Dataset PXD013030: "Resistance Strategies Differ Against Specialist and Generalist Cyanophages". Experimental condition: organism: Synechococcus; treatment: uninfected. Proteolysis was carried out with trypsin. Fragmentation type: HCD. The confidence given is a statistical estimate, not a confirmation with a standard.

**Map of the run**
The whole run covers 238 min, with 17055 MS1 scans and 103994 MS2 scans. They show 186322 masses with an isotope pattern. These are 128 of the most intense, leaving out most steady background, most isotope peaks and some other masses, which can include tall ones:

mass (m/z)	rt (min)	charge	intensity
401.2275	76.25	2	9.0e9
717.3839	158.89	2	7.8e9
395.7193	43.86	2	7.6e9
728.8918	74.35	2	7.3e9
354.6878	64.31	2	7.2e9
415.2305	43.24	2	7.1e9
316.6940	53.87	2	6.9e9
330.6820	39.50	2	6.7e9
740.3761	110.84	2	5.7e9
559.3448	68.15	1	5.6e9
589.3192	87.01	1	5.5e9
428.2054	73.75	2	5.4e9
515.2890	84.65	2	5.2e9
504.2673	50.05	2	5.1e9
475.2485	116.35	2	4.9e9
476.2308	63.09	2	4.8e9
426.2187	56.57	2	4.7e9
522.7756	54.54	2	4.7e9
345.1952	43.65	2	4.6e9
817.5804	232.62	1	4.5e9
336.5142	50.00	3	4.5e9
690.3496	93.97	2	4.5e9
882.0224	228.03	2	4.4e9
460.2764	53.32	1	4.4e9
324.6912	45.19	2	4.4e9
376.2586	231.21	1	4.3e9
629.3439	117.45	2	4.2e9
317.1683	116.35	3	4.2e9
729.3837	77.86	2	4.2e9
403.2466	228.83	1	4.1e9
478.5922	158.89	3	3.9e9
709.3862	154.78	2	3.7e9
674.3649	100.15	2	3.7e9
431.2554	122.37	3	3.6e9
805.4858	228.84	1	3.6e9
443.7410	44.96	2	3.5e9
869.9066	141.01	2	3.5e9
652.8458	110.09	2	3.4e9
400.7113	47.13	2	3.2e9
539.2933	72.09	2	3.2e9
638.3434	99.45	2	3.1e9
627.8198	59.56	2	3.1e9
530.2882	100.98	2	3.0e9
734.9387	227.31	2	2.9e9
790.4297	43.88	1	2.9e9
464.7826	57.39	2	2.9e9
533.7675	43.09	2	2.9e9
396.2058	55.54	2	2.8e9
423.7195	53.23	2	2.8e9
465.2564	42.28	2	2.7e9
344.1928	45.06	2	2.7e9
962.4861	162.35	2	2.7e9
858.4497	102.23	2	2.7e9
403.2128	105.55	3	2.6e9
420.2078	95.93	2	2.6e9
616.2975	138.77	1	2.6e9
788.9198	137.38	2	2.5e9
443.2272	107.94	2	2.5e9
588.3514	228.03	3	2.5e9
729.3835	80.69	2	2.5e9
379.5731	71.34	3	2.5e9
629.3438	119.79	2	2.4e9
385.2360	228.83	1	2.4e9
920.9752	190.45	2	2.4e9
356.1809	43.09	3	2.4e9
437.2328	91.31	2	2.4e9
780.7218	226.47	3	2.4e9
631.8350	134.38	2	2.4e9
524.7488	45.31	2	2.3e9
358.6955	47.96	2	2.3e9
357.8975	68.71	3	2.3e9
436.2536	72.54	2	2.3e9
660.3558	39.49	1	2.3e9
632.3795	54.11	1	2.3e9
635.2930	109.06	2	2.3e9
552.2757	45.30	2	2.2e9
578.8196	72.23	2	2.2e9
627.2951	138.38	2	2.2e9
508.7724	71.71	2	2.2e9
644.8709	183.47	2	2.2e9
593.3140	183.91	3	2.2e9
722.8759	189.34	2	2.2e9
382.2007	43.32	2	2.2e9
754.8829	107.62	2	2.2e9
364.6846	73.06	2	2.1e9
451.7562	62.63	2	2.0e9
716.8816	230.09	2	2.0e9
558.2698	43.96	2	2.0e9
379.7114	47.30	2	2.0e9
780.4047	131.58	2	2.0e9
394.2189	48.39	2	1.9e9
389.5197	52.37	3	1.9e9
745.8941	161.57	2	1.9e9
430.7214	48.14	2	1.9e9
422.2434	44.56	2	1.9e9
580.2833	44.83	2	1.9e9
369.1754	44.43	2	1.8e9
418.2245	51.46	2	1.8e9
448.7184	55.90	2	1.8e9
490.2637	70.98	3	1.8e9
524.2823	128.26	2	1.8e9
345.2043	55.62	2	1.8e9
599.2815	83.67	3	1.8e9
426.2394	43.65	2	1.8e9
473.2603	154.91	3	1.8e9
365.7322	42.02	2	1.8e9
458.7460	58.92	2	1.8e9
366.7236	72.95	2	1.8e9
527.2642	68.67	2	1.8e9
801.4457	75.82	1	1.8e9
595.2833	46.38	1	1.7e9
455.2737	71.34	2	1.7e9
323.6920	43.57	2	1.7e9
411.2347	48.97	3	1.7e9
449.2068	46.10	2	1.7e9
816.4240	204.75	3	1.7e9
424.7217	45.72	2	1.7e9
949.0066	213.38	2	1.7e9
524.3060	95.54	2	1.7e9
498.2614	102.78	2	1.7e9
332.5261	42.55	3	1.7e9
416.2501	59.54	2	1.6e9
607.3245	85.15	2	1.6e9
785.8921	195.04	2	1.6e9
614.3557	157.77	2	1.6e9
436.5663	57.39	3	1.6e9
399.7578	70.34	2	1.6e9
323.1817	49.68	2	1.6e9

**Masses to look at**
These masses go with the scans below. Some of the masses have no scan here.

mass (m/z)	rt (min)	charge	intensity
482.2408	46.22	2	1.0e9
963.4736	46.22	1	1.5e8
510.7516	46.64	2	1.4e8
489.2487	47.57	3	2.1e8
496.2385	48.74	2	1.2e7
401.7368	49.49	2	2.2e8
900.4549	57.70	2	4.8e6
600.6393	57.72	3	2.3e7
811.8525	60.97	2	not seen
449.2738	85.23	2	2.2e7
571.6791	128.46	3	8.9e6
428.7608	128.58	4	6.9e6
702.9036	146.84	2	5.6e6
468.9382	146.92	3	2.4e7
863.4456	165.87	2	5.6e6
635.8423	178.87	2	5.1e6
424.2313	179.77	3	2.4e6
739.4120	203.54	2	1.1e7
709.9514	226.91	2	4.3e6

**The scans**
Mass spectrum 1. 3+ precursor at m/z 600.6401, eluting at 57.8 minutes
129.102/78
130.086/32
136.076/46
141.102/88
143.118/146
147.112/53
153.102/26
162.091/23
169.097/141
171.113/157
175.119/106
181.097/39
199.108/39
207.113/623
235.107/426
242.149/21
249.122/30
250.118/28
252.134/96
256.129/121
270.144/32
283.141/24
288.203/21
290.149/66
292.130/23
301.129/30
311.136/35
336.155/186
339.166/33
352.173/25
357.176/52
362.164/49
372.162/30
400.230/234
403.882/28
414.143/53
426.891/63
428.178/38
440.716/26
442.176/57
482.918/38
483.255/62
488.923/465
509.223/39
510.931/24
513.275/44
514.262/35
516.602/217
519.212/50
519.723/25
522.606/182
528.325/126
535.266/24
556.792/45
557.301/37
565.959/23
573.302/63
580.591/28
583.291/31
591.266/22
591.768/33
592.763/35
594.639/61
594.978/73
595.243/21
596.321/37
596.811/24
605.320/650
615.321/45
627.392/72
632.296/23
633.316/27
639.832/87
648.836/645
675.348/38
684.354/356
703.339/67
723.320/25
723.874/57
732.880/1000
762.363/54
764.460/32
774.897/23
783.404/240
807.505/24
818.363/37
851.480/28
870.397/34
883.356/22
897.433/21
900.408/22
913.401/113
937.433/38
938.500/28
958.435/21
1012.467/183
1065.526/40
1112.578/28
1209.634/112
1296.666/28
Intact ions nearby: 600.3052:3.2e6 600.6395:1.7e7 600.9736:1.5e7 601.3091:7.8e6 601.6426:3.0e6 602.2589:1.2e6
Proposed sequence: SFTPASPSSSSHVKPQR
Confidence: high, 99%
Identified fragments: 175.119 = y1, 400.230 = y3, 528.325 = y4, 627.392 = y5, 764.460 = y6, 851.480 = y7, 513.275 = y9^2+, 1112.578 = y10, 556.792 = y10^2+, 1209.634 = y11, 605.320 = y11^2+, 1296.666 = y12, 648.836 = y12^2+, 684.354 = y13^2+, 732.880 = y14^2+, 488.923 = y14^3+, 783.404 = y15^2+, 522.606 = y15^3+, 235.107 = b2, 336.155 = b3, 596.321 = y11-H2O^2+, 596.811 = y11-NH3^2+, 639.832 = y12-H2O^2+, 675.348 = y13-H2O^2+, 723.874 = y14-H2O^2+, 774.897 = y15-NH3^2+, 207.113 = a2, 594.639 = parent-H2O^3+, 141.102 = internal-PA-CO, 169.097 = internal-PA, 171.113 = internal-TP-CO, 181.097 = internal-TP-H2O, 199.108 = internal-TP, 249.122 = internal-FT, 252.134 = internal-TPA-H2O, 256.129 = internal-PAS, 270.144 = internal-TPA, 357.176 = internal-TPAS, 594.978 = parent-H2O^3+ 13C

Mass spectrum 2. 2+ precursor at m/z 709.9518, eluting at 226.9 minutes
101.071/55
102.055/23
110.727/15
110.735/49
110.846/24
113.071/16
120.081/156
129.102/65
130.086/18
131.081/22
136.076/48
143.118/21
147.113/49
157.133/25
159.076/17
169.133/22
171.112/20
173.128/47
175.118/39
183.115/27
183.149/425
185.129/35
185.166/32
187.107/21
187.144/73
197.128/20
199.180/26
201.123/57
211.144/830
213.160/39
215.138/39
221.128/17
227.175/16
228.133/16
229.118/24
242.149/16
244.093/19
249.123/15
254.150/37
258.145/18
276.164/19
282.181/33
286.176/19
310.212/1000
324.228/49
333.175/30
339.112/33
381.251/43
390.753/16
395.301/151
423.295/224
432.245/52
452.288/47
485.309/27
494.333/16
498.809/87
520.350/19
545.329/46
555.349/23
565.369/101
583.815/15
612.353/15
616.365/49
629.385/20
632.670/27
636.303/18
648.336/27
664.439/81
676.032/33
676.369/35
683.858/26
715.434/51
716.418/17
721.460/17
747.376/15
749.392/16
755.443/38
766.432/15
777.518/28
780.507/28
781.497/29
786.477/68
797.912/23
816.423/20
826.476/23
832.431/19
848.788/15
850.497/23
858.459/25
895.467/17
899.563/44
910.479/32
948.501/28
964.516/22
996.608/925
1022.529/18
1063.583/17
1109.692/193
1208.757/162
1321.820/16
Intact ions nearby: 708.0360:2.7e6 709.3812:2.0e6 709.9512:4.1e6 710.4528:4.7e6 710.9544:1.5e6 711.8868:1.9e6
Proposed sequence: PLVLPIAVALVGEK
Confidence: high, 99%
Identified fragments: 147.113 = y1, 333.175 = y3, 432.245 = y4, 545.329 = y5, 616.365 = y6, 715.434 = y7, 786.477 = y8, 899.563 = y9, 996.608 = y10, 498.809 = y10^2+, 1109.692 = y11, 555.349 = y11^2+, 1208.757 = y12, 211.144 = b2, 310.212 = b3, 423.295 = b4, 520.350 = b5, 129.102 = y1-H2O, 130.086 = y1-NH3, 258.145 = y2-H2O, 183.149 = a2, 395.301 = a4, 143.118 = internal-AV-CO, 157.133 = internal-IA-CO, 171.112 = internal-AV, 185.129 = internal-IA, 185.166 = internal-LV-CO, 213.160 = internal-LV, 242.149 = internal-AVA, 282.181 = internal-PIA, 324.228 = internal-LPI, 381.251 = internal-PIAV, 452.288 = internal-PIAVA, 565.369 = internal-PIAVAL, 102.055 = imm. E

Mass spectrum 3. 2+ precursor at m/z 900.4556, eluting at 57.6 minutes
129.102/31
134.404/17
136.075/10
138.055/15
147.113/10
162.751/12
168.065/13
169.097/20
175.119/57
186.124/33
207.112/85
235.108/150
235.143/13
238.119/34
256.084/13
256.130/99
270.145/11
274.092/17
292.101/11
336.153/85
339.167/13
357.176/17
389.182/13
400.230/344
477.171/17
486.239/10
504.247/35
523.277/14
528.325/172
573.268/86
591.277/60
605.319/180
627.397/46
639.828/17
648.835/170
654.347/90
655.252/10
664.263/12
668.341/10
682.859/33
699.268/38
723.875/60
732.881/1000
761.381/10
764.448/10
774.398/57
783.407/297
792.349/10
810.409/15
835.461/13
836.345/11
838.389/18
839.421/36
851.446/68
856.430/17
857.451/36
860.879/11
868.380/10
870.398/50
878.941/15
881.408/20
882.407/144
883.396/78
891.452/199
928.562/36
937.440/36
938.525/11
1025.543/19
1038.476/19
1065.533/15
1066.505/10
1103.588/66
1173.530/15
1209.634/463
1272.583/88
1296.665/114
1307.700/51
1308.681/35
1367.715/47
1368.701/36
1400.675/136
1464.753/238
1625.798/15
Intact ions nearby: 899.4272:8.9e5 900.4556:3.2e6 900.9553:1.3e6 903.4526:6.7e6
The same neutral mass as scan 1, at another charge and at about the same time. The peaks in common include that scan's y5, y6, y11, y11^2+, y12, y12^2+, y14^2+ and y15^2+.
Proposed sequence: SFTPASPSSSSHVKPQR
Confidence: high, 99%
Identified fragments: 175.119 = y1, 400.230 = y3, 528.325 = y4, 627.397 = y5, 764.448 = y6, 938.525 = y8, 1025.543 = y9, 1209.634 = y11, 605.319 = y11^2+, 1296.665 = y12, 648.835 = y12^2+, 1367.715 = y13, 1464.753 = y14, 732.881 = y14^2+, 783.407 = y15^2+, 235.108 = b2, 336.153 = b3, 504.247 = b5, 591.277 = b6, 1272.583 = b13, 1400.675 = b14, 1625.798 = b16, 639.828 = y12-H2O^2+, 723.875 = y14-H2O^2+, 774.398 = y15-H2O^2+, 486.239 = b5-H2O, 573.268 = b6-H2O, 207.112 = a2, 891.452 = parent-H2O^2+, 169.097 = internal-PA, 238.119 = internal-PAS-H2O, 256.130 = internal-PAS, 270.145 = internal-TPA, 357.176 = internal-TPAS

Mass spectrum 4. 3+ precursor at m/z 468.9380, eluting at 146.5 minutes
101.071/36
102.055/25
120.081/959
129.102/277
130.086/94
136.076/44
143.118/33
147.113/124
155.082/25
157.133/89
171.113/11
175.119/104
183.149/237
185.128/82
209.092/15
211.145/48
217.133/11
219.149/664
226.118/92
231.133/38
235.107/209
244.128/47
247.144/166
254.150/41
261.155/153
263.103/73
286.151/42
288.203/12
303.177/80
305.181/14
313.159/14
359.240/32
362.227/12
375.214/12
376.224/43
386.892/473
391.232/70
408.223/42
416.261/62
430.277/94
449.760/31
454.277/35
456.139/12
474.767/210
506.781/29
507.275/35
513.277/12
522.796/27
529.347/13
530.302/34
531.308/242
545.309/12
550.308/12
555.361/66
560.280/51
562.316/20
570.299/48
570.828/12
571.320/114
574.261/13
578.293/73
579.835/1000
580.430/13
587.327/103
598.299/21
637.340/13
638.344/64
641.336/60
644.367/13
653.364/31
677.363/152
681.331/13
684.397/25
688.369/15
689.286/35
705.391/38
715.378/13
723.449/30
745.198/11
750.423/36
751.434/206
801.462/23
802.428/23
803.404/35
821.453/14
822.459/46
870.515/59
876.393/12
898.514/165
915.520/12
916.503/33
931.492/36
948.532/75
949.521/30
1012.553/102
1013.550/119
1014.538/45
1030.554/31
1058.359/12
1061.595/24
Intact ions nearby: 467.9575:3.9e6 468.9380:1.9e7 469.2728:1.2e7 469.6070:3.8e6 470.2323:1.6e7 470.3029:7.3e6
Proposed sequence: VFPISRPSLFNK
Confidence: high, 99%
Identified fragments: 147.113 = y1, 261.155 = y2, 408.223 = y3, 705.391 = y6, 948.532 = y8, 474.767 = y8^2+, 531.308 = y9^2+, 579.835 = y10^2+, 386.892 = y10^3+, 653.364 = y11^2+, 247.144 = b2, 129.102 = y1-H2O, 130.086 = y1-NH3, 244.128 = y2-NH3, 688.369 = y6-NH3, 931.492 = y8-NH3, 522.796 = y9-NH3^2+, 570.828 = y10-H2O^2+, 571.320 = y10-NH3^2+, 644.367 = y11-H2O^2+, 219.149 = a2, 183.149 = internal-PI-CO, 211.145 = internal-PI, 454.277 = internal-PISR, 120.081 = imm. F

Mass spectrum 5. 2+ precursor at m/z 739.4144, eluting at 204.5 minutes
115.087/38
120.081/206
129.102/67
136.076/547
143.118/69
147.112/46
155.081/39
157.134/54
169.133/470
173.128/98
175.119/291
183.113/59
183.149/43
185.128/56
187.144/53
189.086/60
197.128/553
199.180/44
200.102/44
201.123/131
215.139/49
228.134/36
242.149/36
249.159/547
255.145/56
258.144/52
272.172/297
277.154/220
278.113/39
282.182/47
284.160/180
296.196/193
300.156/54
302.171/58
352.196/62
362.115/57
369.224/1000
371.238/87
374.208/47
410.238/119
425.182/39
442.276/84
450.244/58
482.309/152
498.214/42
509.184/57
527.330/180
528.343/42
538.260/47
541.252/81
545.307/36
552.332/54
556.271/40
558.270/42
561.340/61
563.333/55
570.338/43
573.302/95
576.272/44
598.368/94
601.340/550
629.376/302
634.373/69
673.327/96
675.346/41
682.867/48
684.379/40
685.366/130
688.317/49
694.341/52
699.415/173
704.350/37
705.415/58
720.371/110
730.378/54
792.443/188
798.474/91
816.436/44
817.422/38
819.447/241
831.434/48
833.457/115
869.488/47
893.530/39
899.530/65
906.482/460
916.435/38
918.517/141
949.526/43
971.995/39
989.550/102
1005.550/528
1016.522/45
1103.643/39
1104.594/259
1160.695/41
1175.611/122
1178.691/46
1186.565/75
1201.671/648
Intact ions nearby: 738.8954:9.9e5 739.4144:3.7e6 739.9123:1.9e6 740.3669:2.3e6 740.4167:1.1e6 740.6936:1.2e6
Proposed sequence: LYPVVNYFIPPR
Confidence: high, 99%
Identified fragments: 175.119 = y1, 272.172 = y2, 369.224 = y3, 482.309 = y4, 629.376 = y5, 792.443 = y6, 906.482 = y7, 1005.550 = y8, 1201.671 = y10, 601.340 = y10^2+, 682.867 = y11^2+, 277.154 = b2, 374.208 = b3, 255.145 = y2-NH3, 352.196 = y3-NH3, 831.434 = b7-H2O, 249.159 = a2, 169.133 = internal-PV-CO, 197.128 = internal-PV, 278.113 = internal-NY, 296.196 = internal-PVV, 410.238 = internal-PVVN, 425.182 = internal-NYF, 573.302 = internal-PVVNY, 720.371 = internal-PVVNYF, 120.081 = imm. F, 136.076 = imm. Y

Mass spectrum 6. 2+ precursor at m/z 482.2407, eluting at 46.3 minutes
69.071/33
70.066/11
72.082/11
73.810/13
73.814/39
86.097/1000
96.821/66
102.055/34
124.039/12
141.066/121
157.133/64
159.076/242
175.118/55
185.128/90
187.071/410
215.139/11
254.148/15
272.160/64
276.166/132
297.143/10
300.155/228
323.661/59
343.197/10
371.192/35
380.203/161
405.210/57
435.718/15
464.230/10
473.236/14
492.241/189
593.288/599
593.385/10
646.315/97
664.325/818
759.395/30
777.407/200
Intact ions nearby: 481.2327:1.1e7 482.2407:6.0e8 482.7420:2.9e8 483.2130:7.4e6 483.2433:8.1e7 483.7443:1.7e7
Proposed sequence: GEIATSETR
Confidence: high, 99%
Identified fragments: 175.118 = y1, 276.166 = y2, 405.210 = y3, 492.241 = y4, 593.288 = y5, 664.325 = y6, 777.407 = y7, 187.071 = b2, 300.155 = b3, 371.192 = b4, 646.315 = y6-H2O, 323.661 = y6-H2O^2+, 759.395 = y7-H2O, 380.203 = y7-H2O^2+, 159.076 = a2, 272.160 = a3, 343.197 = a4, 473.236 = parent-H2O^2+, 157.133 = internal-IA-CO, 185.128 = internal-IA, 86.097 = imm. L/I, 102.055 = imm. E

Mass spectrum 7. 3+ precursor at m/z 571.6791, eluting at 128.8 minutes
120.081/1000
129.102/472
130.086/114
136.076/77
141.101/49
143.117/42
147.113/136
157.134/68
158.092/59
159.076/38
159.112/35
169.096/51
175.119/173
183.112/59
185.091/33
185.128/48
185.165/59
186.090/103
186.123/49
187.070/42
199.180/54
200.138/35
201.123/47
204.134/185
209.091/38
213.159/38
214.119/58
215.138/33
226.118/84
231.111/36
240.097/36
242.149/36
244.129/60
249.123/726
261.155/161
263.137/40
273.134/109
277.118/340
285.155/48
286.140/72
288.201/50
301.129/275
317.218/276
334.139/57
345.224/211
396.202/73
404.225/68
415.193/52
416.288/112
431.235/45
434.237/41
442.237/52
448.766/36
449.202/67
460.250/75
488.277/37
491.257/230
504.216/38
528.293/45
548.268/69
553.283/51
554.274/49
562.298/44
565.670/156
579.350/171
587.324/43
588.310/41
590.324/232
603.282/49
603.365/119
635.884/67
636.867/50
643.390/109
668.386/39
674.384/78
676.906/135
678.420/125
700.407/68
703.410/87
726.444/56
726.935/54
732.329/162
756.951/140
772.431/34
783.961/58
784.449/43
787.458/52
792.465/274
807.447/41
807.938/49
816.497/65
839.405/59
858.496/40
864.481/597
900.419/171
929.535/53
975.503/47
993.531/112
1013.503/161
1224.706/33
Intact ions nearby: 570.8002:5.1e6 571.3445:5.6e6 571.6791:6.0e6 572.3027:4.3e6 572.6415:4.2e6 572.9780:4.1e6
Proposed sequence: KALEQGLRPIVFVNK isolated at M+1
Confidence: high, 99%
Identified fragments: 147.113 = y1, 261.155 = y2, 816.497 = y7, 635.884 = y11^2+, 700.407 = y12^2+, 756.951 = y13^2+, 792.465 = y14^2+, 200.138 = b2, 448.766 = b8^2+, 603.365 = b11^2+, 676.906 = b12^2+, 726.444 = b13^2+, 129.102 = y1-H2O, 130.086 = y1-NH3, 244.129 = y2-NH3, 783.961 = y14-NH3^2+, 183.112 = b2-NH3, 668.386 = b12-NH3^2+, 565.670 = parent-NH3^3+, 120.081 = imm. F

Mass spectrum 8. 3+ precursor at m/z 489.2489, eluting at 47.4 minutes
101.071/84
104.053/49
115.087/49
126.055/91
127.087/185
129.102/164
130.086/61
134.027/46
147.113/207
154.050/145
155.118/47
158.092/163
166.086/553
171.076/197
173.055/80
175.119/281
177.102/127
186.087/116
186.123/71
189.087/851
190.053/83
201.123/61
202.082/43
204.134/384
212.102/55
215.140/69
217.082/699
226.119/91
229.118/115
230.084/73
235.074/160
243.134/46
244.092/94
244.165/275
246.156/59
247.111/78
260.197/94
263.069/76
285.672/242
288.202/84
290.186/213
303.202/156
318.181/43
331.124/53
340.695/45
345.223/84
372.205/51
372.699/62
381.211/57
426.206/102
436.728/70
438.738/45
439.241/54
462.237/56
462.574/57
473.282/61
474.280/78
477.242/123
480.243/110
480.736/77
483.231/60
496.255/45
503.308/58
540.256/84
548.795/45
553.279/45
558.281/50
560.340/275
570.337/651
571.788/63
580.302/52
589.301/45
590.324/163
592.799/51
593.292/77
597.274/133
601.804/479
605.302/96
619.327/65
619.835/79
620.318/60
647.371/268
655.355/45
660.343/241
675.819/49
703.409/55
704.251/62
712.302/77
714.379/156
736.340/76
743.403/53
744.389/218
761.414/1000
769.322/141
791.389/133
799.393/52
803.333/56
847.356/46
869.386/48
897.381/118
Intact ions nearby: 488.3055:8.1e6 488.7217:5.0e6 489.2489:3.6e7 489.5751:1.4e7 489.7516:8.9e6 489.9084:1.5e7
Proposed sequence: RGPN[+0.9840]GGGNGQPQVAR
Confidence: low, 40%
Identified fragments: 175.119 = y1, 246.156 = y2, 345.223 = y3, 473.282 = y4, 570.337 = y5, 285.672 = y5^2+, 426.206 = b4, 483.231 = b5, 540.256 = b6, 597.274 = b7, 158.092 = y1-NH3, 101.071 = imm. Q

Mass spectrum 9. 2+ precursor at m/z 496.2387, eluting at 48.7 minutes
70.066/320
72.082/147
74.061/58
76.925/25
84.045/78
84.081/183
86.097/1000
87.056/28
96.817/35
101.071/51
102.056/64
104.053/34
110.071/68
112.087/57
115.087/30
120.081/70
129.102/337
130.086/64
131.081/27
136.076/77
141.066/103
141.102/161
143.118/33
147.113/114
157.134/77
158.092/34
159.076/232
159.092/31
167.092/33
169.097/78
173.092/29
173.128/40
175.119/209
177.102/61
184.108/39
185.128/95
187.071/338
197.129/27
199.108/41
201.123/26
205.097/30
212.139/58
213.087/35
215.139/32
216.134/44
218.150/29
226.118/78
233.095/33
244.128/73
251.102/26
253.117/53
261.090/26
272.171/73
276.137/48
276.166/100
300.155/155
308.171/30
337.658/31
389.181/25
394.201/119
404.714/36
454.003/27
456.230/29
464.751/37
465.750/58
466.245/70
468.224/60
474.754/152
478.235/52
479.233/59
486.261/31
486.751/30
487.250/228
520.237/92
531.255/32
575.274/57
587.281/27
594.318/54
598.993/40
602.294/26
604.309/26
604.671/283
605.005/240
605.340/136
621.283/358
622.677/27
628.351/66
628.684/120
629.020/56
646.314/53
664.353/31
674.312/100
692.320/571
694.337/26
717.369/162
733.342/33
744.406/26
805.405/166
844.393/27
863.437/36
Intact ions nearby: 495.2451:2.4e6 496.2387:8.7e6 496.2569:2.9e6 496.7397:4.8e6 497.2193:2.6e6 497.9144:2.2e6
Against scan 6, the neutral mass is about 28.00 Da heavier. The peaks in common include that scan's b2, b3, y1 and y2. Moved by the same mass: scan 6's y4 to 520.237, y5 to 621.283, y6 to 692.320, y7 to 805.405.
Proposed sequence: GEIATS[+27.9949]ETR
Confidence: fairly high, 85%
Identified fragments: 175.119 = y1, 276.166 = y2, 520.237 = y4, 621.283 = y5, 692.320 = y6, 805.405 = y7, 187.071 = b2, 300.155 = b3, 158.092 = y1-NH3, 674.312 = y6-H2O, 337.658 = y6-H2O^2+, 394.201 = y7-H2O^2+, 159.076 = a2, 74.061 = imm. T, 84.045 = imm. E-H2O, 86.097 = imm. L/I, 102.056 = imm. E, 112.087 = imm. R-NH3

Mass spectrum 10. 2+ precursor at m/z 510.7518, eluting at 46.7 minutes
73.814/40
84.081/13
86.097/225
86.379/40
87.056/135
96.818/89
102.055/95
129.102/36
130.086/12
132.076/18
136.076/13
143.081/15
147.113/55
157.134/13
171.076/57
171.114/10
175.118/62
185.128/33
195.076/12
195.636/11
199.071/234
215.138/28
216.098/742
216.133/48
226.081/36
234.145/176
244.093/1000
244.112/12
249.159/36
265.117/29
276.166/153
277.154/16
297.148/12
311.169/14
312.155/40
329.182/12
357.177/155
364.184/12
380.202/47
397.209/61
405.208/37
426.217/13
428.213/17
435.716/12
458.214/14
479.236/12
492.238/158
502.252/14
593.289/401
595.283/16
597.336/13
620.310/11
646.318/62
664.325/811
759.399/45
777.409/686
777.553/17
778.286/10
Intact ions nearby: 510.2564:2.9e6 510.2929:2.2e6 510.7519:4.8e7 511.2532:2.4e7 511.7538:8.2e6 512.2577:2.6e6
Against scan 6, the neutral mass is about 57.02 Da heavier. Recurring here: that scan's y1, y2, y3, y4, y5, y6 and y7. Moved by the same mass: scan 6's b2 to 244.093, b3 to 357.177, b4 to 428.213.
Proposed sequence: [+57.0215]-GEIATSETR
Confidence: low, 50%
Could also be: GE[+57.0215]IATSETR (very low, 20%)
Identified fragments (best match): 175.118 = y1, 276.166 = y2, 405.208 = y3, 492.238 = y4, 593.289 = y5, 297.148 = y5^2+, 664.325 = y6, 777.409 = y7, 244.093 = b2, 357.177 = b3, 428.213 = b4, 646.318 = y6-H2O, 759.399 = y7-H2O, 380.202 = y7-H2O^2+, 226.081 = b2-H2O, 87.056 = a1, 216.098 = a2, 329.182 = a3, 157.134 = internal-IA-CO, 185.128 = internal-IA, 86.097 = imm. L/I, 102.055 = imm. E

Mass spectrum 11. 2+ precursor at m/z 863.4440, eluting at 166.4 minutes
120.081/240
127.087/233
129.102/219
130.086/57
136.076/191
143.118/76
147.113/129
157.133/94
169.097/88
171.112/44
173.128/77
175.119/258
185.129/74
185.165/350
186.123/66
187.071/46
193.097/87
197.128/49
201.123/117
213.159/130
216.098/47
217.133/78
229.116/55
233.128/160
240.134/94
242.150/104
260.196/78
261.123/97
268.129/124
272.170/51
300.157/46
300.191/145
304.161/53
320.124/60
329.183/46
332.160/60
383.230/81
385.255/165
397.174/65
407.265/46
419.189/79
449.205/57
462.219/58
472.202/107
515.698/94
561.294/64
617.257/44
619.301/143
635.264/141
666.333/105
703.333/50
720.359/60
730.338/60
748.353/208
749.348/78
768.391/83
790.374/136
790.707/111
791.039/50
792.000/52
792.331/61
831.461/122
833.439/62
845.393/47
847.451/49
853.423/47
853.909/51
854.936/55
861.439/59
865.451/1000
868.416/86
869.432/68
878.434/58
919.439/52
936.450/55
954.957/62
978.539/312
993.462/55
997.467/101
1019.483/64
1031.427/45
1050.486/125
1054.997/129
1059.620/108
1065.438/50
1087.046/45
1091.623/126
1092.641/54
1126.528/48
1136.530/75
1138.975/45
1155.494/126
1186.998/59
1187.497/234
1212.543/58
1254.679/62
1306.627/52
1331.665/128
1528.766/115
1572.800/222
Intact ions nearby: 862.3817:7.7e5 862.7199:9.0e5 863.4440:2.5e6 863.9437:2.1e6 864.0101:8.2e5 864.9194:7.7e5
Proposed sequence: ALDGDYILPGPGGDPIR
Confidence: high, 99%
Identified fragments: 175.119 = y1, 385.255 = y3, 768.391 = y8, 865.451 = y9, 978.539 = y10, 1091.623 = y11, 1254.679 = y12, 185.129 = b2, 300.157 = b3, 472.202 = b5, 635.264 = b6, 748.353 = b7, 861.439 = b8, 847.451 = y9-H2O, 617.257 = b6-H2O, 730.338 = b7-H2O, 157.133 = a2, 720.359 = a7, 833.439 = a8, 854.936 = parent-NH3^2+, 449.205 = internal-GDYI, 136.076 = imm. Y

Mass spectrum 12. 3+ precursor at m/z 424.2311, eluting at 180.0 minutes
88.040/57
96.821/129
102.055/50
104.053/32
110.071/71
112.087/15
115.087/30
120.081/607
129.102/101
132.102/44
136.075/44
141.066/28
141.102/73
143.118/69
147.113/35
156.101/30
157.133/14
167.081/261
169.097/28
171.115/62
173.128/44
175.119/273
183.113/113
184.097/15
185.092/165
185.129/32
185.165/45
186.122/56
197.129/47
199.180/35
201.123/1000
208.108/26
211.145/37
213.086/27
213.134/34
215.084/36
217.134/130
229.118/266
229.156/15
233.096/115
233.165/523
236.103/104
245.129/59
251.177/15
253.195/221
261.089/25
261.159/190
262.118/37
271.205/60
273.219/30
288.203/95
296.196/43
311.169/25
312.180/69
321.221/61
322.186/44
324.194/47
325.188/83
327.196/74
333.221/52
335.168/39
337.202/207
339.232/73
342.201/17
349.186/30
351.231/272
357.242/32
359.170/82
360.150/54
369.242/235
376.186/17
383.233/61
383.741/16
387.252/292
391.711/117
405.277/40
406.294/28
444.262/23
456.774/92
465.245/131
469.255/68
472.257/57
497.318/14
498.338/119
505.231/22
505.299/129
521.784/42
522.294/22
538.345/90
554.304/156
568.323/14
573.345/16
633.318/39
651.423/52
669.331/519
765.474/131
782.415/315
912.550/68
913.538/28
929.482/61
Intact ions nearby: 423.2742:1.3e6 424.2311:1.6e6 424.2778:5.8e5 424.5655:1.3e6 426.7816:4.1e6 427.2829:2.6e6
Proposed sequence: DLLFIDEIHR
Confidence: high, 99%
Identified fragments: 175.119 = y1, 312.180 = y2, 213.134 = y3^2+, 554.304 = y4, 669.331 = y5, 335.168 = y5^2+, 782.415 = y6, 391.711 = y6^2+, 929.482 = y7, 465.245 = y7^2+, 521.784 = y8^2+, 229.118 = b2, 342.201 = b3, 324.194 = b3-H2O, 88.040 = a1, 201.123 = a2, 376.186 = internal-FID, 505.231 = internal-FIDE, 102.055 = imm. E, 110.071 = imm. H, 112.087 = imm. R-NH3, 120.081 = imm. F

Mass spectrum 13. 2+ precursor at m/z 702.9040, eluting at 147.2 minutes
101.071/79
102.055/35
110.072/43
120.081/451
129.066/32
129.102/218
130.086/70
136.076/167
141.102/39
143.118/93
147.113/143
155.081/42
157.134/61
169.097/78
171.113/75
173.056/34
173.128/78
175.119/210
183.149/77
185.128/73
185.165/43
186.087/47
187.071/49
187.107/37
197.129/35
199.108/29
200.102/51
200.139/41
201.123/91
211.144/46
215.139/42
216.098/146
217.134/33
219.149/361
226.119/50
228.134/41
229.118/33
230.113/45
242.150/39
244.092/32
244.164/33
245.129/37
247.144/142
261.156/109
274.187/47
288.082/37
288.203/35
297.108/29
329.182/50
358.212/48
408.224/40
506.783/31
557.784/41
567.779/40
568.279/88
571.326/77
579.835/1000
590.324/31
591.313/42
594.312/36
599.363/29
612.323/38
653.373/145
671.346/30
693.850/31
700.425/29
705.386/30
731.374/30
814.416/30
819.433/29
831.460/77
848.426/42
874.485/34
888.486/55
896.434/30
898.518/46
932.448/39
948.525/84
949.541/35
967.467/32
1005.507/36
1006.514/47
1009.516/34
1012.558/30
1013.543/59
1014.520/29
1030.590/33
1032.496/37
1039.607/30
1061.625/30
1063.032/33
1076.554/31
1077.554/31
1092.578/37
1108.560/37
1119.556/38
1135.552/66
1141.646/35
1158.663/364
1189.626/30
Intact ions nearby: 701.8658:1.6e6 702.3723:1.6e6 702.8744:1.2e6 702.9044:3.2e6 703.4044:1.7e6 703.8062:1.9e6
Same neutral mass as scan 4, at another charge. Recurring here: scan 4's b2, y1, y2, y3, y6, y8, y10^2+ and y11^2+.
Proposed sequence: VFPISRPSLFNK
Confidence: high, 99%
Identified fragments: 147.113 = y1, 261.156 = y2, 408.224 = y3, 705.386 = y6, 948.525 = y8, 1158.663 = y10, 579.835 = y10^2+, 653.373 = y11^2+, 247.144 = b2, 129.102 = y1-H2O, 130.086 = y1-NH3, 590.324 = y5-H2O, 591.313 = y5-NH3, 1141.646 = y10-NH3, 571.326 = y10-NH3^2+, 219.149 = a2, 173.128 = internal-IS-CO, 183.149 = internal-PI-CO, 201.123 = internal-IS, 211.144 = internal-PI, 217.134 = internal-FP-CO, 245.129 = internal-FP, 358.212 = internal-FPI, 120.081 = imm. F

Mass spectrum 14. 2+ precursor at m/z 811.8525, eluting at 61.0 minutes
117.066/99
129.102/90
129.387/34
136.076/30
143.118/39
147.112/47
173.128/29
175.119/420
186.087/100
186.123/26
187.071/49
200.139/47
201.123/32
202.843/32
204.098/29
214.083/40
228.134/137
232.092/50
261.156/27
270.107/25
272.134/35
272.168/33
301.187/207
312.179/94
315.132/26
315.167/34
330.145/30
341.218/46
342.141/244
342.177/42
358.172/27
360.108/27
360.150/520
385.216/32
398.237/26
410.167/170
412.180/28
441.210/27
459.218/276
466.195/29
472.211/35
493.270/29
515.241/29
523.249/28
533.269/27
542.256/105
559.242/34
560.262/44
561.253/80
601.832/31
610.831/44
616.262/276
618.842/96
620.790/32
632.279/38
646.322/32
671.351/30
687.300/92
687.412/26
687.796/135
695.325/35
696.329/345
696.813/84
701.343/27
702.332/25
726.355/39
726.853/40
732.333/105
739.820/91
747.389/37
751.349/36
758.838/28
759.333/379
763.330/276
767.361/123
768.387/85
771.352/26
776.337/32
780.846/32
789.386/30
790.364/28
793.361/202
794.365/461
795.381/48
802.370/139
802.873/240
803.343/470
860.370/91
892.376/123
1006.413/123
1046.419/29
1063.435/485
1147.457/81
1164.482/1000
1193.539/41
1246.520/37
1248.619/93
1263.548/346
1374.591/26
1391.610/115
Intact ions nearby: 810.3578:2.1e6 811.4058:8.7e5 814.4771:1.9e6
Proposed sequence: [+57.0215]-SSQVTGNEFGSC[+57.0215]HR
Confidence: fairly high, 85%
Identified fragments: 175.119 = y1, 312.179 = y2, 472.211 = y3, 559.242 = y4, 616.262 = y5, 763.330 = y6, 892.376 = y7, 1006.413 = y8, 1063.435 = y9, 1164.482 = y10, 1263.548 = y11, 632.279 = y11^2+, 1391.610 = y12, 739.820 = y13^2+, 232.092 = b2, 360.150 = b3, 459.218 = b4, 560.262 = b5, 860.370 = b8, 1046.419 = y9-NH3, 1147.457 = y10-NH3, 1246.520 = y11-NH3, 1374.591 = y12-NH3, 687.300 = y12-H2O^2+, 687.796 = y12-NH3^2+, 214.083 = b2-H2O, 342.141 = b3-H2O, 441.210 = b4-H2O, 542.256 = b5-H2O, 117.066 = a1, 204.098 = a2, 803.343 = parent-NH3^2+, 173.128 = internal-VT-CO, 200.139 = internal-QV-CO, 201.123 = internal-VT, 228.134 = internal-QV, 315.167 = internal-SQV

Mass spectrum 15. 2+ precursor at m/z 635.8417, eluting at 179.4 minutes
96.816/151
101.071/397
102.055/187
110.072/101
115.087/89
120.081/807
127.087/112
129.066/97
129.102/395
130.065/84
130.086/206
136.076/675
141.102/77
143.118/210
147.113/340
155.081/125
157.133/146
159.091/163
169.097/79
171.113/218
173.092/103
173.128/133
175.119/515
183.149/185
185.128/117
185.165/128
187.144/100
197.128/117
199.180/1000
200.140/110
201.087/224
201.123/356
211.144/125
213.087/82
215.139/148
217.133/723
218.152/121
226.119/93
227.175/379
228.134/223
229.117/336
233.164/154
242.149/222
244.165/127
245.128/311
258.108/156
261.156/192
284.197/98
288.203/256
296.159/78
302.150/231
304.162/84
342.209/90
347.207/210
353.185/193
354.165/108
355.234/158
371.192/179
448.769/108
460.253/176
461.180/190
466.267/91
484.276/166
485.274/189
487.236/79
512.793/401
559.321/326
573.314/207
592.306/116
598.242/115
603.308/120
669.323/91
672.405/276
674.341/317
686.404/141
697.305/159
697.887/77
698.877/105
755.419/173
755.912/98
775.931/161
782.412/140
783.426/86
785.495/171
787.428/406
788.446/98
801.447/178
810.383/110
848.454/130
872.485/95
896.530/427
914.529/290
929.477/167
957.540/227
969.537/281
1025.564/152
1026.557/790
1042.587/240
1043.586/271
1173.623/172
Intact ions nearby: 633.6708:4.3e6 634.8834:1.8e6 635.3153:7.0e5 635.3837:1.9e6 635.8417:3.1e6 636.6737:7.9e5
Same neutral mass as scan 12, in a different charge state. Recurring here: scan 12's b2, b3, y1, y5, y6 and y7.
Proposed sequence: DLLFIDEIHR
Confidence: fairly high, 90%
Identified fragments: 175.119 = y1, 669.323 = y5, 782.412 = y6, 929.477 = y7, 1042.587 = y8, 229.117 = b2, 342.209 = b3, 512.793 = y8-H2O^2+, 201.123 = a2, 102.055 = imm. E, 110.072 = imm. H, 120.081 = imm. F, 1043.586 = y8 13C

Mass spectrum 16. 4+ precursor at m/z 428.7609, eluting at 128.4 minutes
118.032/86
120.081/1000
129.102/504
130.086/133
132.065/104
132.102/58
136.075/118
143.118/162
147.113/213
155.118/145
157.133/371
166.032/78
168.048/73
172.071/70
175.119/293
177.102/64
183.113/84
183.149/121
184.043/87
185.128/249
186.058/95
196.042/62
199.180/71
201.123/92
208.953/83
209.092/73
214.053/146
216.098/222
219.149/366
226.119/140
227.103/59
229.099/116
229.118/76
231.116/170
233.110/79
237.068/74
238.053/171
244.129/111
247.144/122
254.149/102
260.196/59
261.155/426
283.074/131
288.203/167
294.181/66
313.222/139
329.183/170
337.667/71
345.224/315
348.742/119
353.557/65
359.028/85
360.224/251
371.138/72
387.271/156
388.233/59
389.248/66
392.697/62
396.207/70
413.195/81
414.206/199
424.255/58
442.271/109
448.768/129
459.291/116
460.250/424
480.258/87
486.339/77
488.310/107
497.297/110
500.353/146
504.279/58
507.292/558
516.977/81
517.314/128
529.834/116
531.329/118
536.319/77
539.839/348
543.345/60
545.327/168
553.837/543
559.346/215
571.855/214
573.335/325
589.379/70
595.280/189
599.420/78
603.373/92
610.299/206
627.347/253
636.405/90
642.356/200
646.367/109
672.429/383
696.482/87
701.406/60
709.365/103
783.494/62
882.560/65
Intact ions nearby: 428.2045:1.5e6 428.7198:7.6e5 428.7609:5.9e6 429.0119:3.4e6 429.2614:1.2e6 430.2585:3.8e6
Proposed sequence: KALEQGLRPIVFVNK
Confidence: high, 99%
Identified fragments: 147.113 = y1, 261.155 = y2, 360.224 = y3, 507.292 = y4, 254.149 = y4^2+, 543.345 = y9^2+, 571.855 = y10^2+, 424.255 = y11^3+, 313.222 = b3, 442.271 = b4, 627.347 = b6, 448.768 = b8^2+, 497.297 = b9^2+, 553.837 = b10^2+, 603.373 = b11^2+, 129.102 = y1-H2O, 130.086 = y1-NH3, 244.129 = y2-NH3, 183.113 = b2-NH3, 545.327 = b10-NH3^2+, 120.081 = imm. F

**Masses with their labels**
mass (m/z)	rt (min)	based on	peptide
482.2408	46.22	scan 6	GEIATSETR
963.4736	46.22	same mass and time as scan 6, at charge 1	GEIATSETR
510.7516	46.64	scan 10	[+57.0215]-GEIATSETR (uncertain)
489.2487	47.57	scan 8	RGPN[+0.9840]GGGNGQPQVAR (only a guess)
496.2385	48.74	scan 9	GEIATS[+27.9949]ETR
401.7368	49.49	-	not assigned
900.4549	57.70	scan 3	SFTPASPSSSSHVKPQR
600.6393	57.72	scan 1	SFTPASPSSSSHVKPQR
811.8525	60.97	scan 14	[+57.0215]-SSQVTGNEFGSC[+57.0215]HR
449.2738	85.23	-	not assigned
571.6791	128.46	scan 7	KALEQGLRPIVFVNK isolated at M+1
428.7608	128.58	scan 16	KALEQGLRPIVFVNK
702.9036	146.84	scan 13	VFPISRPSLFNK
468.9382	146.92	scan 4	VFPISRPSLFNK
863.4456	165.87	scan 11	ALDGDYILPGPGGDPIR
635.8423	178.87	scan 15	DLLFIDEIHR
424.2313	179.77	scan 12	DLLFIDEIHR
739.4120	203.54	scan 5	LYPVVNYFIPPR
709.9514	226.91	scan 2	PLVLPIAVALVGEK